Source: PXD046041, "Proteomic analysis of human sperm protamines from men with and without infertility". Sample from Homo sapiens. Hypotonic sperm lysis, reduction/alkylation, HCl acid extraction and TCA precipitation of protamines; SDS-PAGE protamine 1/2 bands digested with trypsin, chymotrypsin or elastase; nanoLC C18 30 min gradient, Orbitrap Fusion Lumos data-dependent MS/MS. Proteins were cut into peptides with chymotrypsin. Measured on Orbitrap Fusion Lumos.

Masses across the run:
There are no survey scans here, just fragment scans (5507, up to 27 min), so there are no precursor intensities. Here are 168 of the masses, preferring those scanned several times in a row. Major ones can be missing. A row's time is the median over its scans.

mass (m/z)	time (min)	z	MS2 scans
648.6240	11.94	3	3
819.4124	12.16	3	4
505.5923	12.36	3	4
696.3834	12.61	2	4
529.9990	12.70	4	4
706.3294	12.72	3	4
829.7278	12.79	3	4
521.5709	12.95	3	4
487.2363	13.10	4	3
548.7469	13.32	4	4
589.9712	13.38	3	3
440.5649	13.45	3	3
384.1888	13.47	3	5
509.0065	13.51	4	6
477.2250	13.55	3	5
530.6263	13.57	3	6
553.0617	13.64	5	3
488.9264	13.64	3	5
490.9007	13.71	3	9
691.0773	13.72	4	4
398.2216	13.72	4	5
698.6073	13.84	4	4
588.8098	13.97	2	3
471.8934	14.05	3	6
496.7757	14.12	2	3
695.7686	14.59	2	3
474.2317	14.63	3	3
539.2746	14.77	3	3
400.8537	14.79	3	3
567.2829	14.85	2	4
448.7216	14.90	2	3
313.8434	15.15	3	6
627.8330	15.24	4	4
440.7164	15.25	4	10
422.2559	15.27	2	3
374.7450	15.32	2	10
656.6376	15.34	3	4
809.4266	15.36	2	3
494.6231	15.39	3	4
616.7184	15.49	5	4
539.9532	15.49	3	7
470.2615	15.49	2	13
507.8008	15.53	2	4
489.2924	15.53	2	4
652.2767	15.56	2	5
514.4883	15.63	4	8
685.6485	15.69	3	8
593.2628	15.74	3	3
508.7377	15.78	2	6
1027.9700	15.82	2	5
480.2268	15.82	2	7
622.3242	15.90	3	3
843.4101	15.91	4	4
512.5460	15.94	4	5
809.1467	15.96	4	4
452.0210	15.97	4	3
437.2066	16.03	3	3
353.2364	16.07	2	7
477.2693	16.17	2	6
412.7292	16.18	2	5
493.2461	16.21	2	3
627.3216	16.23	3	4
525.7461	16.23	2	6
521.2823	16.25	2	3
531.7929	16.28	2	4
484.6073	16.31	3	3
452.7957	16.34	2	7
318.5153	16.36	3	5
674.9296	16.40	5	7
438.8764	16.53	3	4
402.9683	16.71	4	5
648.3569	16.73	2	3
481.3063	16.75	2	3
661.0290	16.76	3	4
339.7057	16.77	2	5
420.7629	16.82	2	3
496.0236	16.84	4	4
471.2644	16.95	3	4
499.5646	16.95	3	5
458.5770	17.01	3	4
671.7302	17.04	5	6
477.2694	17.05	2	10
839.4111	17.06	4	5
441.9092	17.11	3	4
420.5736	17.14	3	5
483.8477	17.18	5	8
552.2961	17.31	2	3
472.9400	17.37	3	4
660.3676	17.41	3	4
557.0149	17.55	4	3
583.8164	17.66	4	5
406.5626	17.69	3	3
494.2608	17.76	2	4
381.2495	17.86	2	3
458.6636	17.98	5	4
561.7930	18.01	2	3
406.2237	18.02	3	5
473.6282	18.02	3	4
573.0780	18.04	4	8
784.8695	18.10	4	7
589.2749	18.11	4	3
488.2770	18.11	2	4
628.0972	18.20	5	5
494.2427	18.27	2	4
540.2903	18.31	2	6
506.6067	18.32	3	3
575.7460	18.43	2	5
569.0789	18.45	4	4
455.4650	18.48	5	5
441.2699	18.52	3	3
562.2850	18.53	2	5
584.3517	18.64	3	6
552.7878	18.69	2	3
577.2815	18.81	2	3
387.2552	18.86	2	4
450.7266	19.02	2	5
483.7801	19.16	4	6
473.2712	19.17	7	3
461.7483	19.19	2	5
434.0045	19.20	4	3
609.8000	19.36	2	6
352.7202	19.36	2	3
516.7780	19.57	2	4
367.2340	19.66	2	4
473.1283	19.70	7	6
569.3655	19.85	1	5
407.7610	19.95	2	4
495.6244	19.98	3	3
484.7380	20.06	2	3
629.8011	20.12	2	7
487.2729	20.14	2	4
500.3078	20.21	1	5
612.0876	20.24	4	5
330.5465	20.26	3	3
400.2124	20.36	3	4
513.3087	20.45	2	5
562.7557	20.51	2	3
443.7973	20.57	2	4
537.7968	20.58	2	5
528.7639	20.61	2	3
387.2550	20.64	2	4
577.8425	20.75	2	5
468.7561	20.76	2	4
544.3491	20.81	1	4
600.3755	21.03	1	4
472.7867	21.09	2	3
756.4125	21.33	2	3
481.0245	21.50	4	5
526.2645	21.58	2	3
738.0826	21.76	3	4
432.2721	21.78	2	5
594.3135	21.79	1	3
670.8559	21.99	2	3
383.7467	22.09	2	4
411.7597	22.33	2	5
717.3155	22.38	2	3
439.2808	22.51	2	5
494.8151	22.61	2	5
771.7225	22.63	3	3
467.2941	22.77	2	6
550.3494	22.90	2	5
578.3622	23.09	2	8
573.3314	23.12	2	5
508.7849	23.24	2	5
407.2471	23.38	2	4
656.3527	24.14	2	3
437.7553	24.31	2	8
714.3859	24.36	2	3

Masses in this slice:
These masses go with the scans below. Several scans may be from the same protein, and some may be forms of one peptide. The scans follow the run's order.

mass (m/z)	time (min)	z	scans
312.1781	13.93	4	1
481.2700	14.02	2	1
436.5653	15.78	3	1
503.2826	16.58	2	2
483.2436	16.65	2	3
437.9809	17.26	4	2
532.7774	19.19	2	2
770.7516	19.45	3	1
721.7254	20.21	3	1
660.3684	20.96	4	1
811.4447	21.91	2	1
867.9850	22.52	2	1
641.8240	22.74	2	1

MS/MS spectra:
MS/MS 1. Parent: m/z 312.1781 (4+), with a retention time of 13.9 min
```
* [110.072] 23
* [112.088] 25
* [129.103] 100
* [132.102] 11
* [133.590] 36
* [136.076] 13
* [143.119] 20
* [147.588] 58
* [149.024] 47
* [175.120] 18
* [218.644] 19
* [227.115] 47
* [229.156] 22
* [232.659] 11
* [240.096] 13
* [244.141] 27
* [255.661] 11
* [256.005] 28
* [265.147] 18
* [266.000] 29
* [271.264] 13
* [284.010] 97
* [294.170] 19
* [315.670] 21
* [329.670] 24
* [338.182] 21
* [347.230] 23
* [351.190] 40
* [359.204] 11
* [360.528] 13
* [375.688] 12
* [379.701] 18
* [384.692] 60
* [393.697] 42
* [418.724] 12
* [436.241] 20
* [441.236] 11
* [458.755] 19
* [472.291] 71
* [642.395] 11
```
Potential peptides: {"SREREQIKSL": 0.99}
Source protein: Keratin, type II cytoskeletal 1 (KRT1, P04264) (or a close relative), a common contaminant
What each peak is:
Imm-R-NH3: 112.09
y1: 132.10
b2-NH3: 227.12
b2: 244.14
b4++: 265.15
b5++: 329.67
y3: 347.23
b6-H2O++: 384.69
b6++: 393.70
b7-H2O++: 441.24

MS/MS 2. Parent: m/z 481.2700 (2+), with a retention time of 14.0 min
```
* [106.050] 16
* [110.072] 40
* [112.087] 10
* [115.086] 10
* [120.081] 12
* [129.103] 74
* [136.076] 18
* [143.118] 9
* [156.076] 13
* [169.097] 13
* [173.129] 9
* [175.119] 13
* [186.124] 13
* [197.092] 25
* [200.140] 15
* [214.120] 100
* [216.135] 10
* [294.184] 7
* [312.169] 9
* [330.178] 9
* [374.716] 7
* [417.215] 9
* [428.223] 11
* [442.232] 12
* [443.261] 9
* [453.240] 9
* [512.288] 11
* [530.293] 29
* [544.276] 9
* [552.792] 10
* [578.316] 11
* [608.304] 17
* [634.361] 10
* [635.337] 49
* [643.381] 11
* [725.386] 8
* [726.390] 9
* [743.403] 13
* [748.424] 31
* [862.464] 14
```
Potential peptides: {"VNLGGSKSIS": 0.99}
Source protein: Keratin, type II cytoskeletal 1 (KRT1, P04264) (or a close relative), a common contaminant
What each peak is:
y1: 106.05
a2: 186.12
b2-NH3: 197.09
b2: 214.12
int(SK): 216.14
int(GGSK): 330.18
y8++: 374.72
y6: 578.32
y7: 635.34
b8-H2O: 725.39
b8-NH3: 726.39
b8: 743.40
y8: 748.42
y9: 862.46

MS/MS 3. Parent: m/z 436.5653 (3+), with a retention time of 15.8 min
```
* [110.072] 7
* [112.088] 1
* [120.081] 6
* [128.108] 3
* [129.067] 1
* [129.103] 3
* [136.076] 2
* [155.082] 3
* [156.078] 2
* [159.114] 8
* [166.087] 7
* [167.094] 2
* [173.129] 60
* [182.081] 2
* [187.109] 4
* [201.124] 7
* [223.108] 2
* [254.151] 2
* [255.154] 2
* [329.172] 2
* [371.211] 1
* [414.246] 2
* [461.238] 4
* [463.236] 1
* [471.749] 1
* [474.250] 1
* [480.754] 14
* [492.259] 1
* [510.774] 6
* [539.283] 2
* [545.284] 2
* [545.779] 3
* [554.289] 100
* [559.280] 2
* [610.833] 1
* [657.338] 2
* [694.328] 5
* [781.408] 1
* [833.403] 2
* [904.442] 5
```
Potential peptides: {"SISVARGGGRGSGF": 0.99}
Source protein: Keratin, type II cytoskeletal 1 (KRT1, P04264) (or a close relative), a common contaminant
What each peak is:
Imm-R-NH3: 112.09
Imm-F: 120.08
int(SV-CO): 159.11
y1: 166.09
a2: 173.13
int(SV): 187.11
b2: 201.12
y2: 223.11
int(SVAR): 414.25
y10++: 461.24
y11++: 510.77
y12-H2O++: 545.28
y12-NH3++: 545.78
y12++: 554.29
y13++: 610.83
y8: 694.33
y9-NH3: 833.40
y10-NH3: 904.44

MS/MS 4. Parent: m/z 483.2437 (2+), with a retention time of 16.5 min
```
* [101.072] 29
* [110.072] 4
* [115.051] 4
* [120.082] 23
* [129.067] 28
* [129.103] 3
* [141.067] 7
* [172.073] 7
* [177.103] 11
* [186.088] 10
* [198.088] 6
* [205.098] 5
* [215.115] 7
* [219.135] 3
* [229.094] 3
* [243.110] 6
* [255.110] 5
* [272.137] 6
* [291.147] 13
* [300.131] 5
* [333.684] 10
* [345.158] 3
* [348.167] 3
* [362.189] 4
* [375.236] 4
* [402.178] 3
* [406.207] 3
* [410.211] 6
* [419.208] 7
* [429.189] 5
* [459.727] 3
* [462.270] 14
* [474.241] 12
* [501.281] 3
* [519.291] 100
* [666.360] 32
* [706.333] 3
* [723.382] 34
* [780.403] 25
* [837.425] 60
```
Potential peptides: {"GAGGGFGSRSL": 0.99}
Source protein: Keratin, type II cytoskeletal 1 (KRT1, P04264) (or a close relative), a common contaminant
What each peak is:
a2: 101.07
int(GG): 115.05
Imm-F: 120.08
b2: 129.07
int(GGG): 172.07
int(GF-CO): 177.10
b3: 186.09
int(GF): 205.10
a4: 215.12
y2: 219.14
b4: 243.11
a5: 272.14
b5: 300.13
y6++: 333.68
y3: 375.24
y9-H2O++: 410.21
b6-H2O: 429.19
y4: 462.27
p-H2O++: 474.24
y5-H2O: 501.28
y5: 519.29
y6: 666.36
y7: 723.38
y8: 780.40
y9: 837.43

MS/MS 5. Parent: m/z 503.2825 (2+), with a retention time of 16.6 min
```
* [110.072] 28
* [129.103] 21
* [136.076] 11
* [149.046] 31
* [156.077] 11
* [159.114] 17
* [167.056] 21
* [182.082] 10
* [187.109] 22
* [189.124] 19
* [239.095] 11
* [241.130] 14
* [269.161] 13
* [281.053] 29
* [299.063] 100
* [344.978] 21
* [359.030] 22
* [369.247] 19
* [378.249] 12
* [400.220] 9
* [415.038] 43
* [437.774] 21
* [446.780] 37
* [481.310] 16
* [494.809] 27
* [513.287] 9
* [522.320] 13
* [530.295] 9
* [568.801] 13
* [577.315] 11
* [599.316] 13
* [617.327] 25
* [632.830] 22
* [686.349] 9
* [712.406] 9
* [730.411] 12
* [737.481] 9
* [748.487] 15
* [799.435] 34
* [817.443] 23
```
Potential peptides: {"SNKSISISVA": 0.85, "GGSKSISISVA": 0.05}
More than one peptide fits the precursor and some of the fragments.
What each peak is (first sequence):
y2: 189.12
b8-H2O++: 400.22
b5: 530.30
b6-H2O: 599.32
b6: 617.33
b7-H2O: 712.41
b7: 730.41
b8-H2O: 799.44
b8: 817.44

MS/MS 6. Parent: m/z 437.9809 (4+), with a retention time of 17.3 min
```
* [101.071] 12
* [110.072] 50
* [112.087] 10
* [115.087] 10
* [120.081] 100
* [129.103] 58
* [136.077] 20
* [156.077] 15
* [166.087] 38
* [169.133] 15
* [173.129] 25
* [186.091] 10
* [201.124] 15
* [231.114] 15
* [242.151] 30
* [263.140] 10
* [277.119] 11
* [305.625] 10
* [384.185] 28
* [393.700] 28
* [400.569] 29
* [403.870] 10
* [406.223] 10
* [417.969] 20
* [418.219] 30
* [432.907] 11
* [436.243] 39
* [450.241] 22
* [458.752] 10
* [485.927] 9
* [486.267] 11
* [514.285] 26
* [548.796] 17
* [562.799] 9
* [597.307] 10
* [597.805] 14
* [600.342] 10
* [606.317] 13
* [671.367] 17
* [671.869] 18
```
Potential peptides: {"SREREQIKSLNNQF": 0.90}
Source protein: Keratin, type II cytoskeletal 1 (KRT1, P04264) (or a close relative), a common contaminant
What each peak is:
Imm-Q: 101.07
Imm-R-NH3: 112.09
Imm-F: 120.08
y1: 166.09
y2-NH3: 277.12
b6++: 393.70
b7++: 450.24
b12+++: 485.93
b8++: 514.29
b9-H2O++: 548.80
b11++: 671.37
b11++ iso1: 671.87

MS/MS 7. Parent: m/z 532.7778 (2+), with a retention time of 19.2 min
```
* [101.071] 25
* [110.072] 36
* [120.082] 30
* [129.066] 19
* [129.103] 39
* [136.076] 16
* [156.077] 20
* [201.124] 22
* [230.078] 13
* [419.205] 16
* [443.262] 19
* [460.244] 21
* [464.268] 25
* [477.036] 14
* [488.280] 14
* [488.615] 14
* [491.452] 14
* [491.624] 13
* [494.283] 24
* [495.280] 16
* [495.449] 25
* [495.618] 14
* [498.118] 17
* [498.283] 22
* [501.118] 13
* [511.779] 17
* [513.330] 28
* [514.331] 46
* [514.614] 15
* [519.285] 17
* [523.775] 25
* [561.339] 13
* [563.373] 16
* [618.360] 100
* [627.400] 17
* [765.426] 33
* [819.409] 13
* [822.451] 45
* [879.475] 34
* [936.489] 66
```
Against scan 4, the neutral mass is about 99.07 Da heavier. Recurring here: scan 4's b2. Shifted by that mass: that scan's y4 to 561.34 (y5 here), y5 to 618.36 (y6 here), y6 to 765.43 (y7 here), y7 to 822.45 (y8 here), y8 to 879.48 (y9 here).
Potential peptides: {"GAGGGFGSRSLV": 0.99}
Source protein: Keratin, type II cytoskeletal 1 (KRT1, P04264) (or a close relative), a common contaminant
What each peak is:
a2: 101.07
Imm-F: 120.08
b2: 129.07
int(SL): 201.12
y10-NH3++: 460.24
p-H2O++: 523.78
y5: 561.34
y6: 618.36
y7: 765.43
y8: 822.45
y9: 879.48
y10: 936.49

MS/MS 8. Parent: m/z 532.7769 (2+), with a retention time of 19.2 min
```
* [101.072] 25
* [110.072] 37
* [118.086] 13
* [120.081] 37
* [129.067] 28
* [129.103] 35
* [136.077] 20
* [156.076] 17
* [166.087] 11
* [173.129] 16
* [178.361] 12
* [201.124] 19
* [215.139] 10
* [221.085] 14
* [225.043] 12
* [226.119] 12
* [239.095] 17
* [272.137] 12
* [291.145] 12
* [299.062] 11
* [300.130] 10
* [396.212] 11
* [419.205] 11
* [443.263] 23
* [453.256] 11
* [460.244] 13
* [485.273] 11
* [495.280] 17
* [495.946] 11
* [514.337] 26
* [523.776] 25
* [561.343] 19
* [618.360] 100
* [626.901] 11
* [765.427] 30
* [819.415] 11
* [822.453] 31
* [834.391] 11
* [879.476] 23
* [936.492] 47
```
The same precursor as scan 7 and at about the same time. The peaks in common include that scan's b2, y5, y6, y7, y8, y9 and y10.
Potential peptides: {"GAGGGFGSRSLV": 0.99}
Source protein: Keratin, type II cytoskeletal 1 (KRT1, P04264) (or a close relative), a common contaminant
What each peak is:
a2: 101.07
y1: 118.09
Imm-F: 120.08
b2: 129.07
int(SL-CO): 173.13
int(SL): 201.12
a5: 272.14
b5: 300.13
y10-NH3++: 460.24
p-H2O++: 523.78
y5: 561.34
y6: 618.36
y7: 765.43
y8: 822.45
b10: 834.39
y9: 879.48
y10: 936.49

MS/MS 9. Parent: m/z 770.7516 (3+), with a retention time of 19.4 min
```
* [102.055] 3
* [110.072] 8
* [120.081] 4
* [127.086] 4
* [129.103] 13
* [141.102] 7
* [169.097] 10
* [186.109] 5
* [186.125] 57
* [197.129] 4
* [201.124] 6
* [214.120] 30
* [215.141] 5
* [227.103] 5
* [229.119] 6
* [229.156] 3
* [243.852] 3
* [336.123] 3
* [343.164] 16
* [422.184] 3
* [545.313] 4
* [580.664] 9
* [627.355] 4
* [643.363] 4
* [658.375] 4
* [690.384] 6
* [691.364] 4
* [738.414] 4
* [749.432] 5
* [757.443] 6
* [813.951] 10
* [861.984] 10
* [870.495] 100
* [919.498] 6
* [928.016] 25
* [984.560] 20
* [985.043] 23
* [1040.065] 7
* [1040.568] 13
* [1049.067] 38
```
Potential peptides: {"NVEIDPEIQKVKSREREQI": 0.90}
Source protein: Keratin, type II cytoskeletal 1 (KRT1, P04264) (or a close relative), a common contaminant
What each peak is:
Imm-E: 102.06
a2: 186.13
int(VE-CO): 201.12
b2: 214.12
int(PE): 227.10
int(VE): 229.12
b3: 343.16
y4: 545.31
y12++: 757.44
y14-NH3++: 861.98
y14++: 870.50
y15-NH3++: 919.50
y15++: 928.02
y16++: 984.56
y17-H2O++: 1040.07
y17-NH3++: 1040.57
y17++: 1049.07

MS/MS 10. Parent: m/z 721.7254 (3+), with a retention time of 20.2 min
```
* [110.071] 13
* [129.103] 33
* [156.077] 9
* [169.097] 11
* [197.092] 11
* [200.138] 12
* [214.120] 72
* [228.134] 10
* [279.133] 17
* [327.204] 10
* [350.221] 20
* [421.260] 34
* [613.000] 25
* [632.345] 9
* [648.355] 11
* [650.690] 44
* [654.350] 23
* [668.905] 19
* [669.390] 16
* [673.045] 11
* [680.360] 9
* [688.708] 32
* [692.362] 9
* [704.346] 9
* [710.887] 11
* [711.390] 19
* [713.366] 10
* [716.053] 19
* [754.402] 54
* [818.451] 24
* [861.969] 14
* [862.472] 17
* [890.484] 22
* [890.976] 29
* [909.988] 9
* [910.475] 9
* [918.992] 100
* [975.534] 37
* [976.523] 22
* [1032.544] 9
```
Potential peptides: {"VNLGGSKSISISVARGGGRGSGF": 0.90}
Source protein: Keratin, type II cytoskeletal 1 (KRT1, P04264) (or a close relative), a common contaminant
What each peak is:
b2-NH3: 197.09
int(NL-CO): 200.14
b2: 214.12
int(NL): 228.13
b3: 327.20
y20+++: 613.00
y21+++: 650.69
y14++: 654.35
y22+++: 688.71
y15++: 710.89
y15++ iso1: 711.39
p-NH3+++: 716.05
y16++: 754.40
y17++: 818.45
y18++: 861.97
y18++ iso1: 862.47
y19++: 890.48
y20-H2O++: 909.99
y20-NH3++: 910.48
y20++: 918.99
y21++: 975.53
y22++: 1032.54

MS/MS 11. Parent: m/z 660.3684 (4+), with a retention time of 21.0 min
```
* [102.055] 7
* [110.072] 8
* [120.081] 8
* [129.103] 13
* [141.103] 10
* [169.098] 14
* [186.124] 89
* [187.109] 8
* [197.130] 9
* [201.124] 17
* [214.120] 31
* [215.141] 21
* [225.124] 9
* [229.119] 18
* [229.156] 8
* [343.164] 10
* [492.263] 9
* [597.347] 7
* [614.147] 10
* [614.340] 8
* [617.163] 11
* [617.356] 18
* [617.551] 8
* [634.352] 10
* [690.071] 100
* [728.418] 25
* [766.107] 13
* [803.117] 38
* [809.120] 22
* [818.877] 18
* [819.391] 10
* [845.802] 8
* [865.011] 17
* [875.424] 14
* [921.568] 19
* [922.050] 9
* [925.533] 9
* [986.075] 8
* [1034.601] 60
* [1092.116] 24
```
Against scan 9, this peptide measures about 328.21 Da heavier. Shared peaks include scan 9's b2 and b3. Shifted by that mass, divided by the ion's charge: that scan's y14++ to 1034.60 (y17++ here), y15++ to 1092.12 (y18++ here).
Potential peptides: {"NVEIDPEIQKVKSREREQIKSL": 0.90}
Source protein: Keratin, type II cytoskeletal 1 (KRT1, P04264) (or a close relative), a common contaminant
What each peak is:
Imm-E: 102.06
a2: 186.12
y2-H2O: 201.12
b2: 214.12
int(VE): 229.12
b3: 343.16
y17+++: 690.07
y18+++: 728.42
y19+++: 766.11
y20+++: 809.12
y14++: 865.01
y16++: 986.08
y17++: 1034.60
y18++: 1092.12

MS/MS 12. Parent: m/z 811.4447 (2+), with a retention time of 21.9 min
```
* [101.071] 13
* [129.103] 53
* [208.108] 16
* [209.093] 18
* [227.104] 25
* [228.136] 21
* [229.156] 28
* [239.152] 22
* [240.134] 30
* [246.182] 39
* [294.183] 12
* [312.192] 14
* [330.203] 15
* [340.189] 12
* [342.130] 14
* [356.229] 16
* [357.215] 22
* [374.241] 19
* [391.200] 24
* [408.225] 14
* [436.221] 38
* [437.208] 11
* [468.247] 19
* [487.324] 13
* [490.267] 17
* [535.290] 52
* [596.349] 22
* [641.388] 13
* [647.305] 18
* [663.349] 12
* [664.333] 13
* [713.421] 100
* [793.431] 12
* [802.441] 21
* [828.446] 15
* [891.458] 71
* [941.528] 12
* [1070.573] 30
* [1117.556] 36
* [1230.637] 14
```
Potential peptides: {"QPLNVEIDPEIQKV": 0.99}
Source protein: Keratin, type II cytoskeletal 1 (KRT1, P04264) (or a close relative), a common contaminant
What each peak is:
a1: 101.07
b2-H2O: 208.11
b2-NH3: 209.09
int(PE): 227.10
int(LN): 228.14
y2-NH3: 229.16
y2: 246.18
int(PEI): 340.19
int(DPE): 342.13
y3-H2O: 356.23
y3-NH3: 357.22
y3: 374.24
b4-NH3: 436.22
int(PEIQ): 468.25
y4: 487.32
b5-NH3: 535.29
b6-H2O: 663.35
b6-NH3: 664.33
y6: 713.42
p-H2O++: 802.44
y7: 828.45
b8-H2O: 891.46
y8: 941.53
y9: 1070.57
b10-H2O: 1117.56
b11-H2O: 1230.64

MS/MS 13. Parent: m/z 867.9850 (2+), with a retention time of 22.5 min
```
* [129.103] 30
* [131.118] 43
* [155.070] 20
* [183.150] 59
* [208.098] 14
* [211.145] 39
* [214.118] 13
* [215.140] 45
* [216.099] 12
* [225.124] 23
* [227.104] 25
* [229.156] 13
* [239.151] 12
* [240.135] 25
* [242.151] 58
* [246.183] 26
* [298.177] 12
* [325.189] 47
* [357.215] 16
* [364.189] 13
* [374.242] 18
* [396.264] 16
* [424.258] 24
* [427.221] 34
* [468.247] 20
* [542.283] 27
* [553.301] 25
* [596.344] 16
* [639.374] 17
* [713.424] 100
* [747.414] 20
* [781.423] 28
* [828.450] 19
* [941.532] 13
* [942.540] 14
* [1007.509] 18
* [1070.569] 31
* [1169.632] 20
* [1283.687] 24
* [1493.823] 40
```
Against scan 12, this peptide measures about 113.08 Da heavier. The peaks in common include that scan's y2, y3, y6, y7, y8 and y9.
Potential peptides: {"LQPLNVEIDPEIQKV": 0.99}
Source protein: Keratin, type II cytoskeletal 1 (KRT1, P04264) (or a close relative), a common contaminant
What each peak is:
b2-NH3: 225.12
y2-NH3: 229.16
b2: 242.15
y2: 246.18
int(PLN): 325.19
y3-NH3: 357.22
y3: 374.24
int(PLNV): 424.26
int(PEIQ): 468.25
int(PLNVE): 553.30
int(PEIQK): 596.34
y6: 713.42
y13++: 747.41
y7: 828.45
y8: 941.53
y8 iso1: 942.54
y9: 1070.57
y10: 1169.63
y11: 1283.69
y13: 1493.82

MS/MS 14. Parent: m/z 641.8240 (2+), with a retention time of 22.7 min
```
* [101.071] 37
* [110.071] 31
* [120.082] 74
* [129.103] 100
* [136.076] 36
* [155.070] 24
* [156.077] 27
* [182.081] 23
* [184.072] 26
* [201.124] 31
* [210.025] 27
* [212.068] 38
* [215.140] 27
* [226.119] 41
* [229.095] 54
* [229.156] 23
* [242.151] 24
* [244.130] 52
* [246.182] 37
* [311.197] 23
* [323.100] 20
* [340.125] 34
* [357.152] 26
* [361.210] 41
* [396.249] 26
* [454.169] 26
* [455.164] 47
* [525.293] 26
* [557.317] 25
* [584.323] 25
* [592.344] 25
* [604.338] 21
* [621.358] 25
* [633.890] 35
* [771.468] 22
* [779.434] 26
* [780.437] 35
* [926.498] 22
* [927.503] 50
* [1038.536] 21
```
Potential peptides: {"NNQFASFIDKV": 0.99}
Source protein: Keratin, type II cytoskeletal 1 (KRT1, P04264) (or a close relative), a common contaminant
What each peak is:
Imm-Q: 101.07
Imm-F: 120.08
b2-NH3: 212.07
b2: 229.10
y2-NH3: 229.16
y2: 246.18
b3-NH3: 340.13
b3: 357.15
y3: 361.21
y5-NH3: 604.34
y5: 621.36
y7: 779.43
y8: 926.50

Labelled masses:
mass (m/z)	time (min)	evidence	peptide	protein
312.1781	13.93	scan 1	SREREQIKSL	KRT1 (or a close relative), a contaminant
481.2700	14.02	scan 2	VNLGGSKSIS	KRT1 (or a close relative), a contaminant
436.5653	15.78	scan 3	SISVARGGGRGSGF	KRT1 (or a close relative), a contaminant
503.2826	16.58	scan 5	SNKSISISVA	-
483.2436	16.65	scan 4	GAGGGFGSRSL	KRT1 (or a close relative), a contaminant
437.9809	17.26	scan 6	SREREQIKSLNNQF	KRT1 (or a close relative), a contaminant
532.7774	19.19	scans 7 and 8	GAGGGFGSRSLV	KRT1 (or a close relative), a contaminant
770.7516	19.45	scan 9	NVEIDPEIQKVKSREREQI	KRT1 (or a close relative), a contaminant
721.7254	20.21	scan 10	VNLGGSKSISISVARGGGRGSGF	KRT1 (or a close relative), a contaminant
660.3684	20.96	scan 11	NVEIDPEIQKVKSREREQIKSL	KRT1 (or a close relative), a contaminant
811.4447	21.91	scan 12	QPLNVEIDPEIQKV	KRT1 (or a close relative), a contaminant
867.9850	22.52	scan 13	LQPLNVEIDPEIQKV	KRT1 (or a close relative), a contaminant
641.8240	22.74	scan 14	NNQFASFIDKV	KRT1 (or a close relative), a contaminant

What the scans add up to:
- Scans 1, 2, 3, 4, 6, 7, 8, 9, 10, 11, 12, 13 and 14: 12 peptides of Keratin, type II cytoskeletal 1 (KRT1, P04264), a common contaminant. These scans cover residues 57-90 and 162-198 of its 644 residues. 1 of the peptides could also come from a close relative.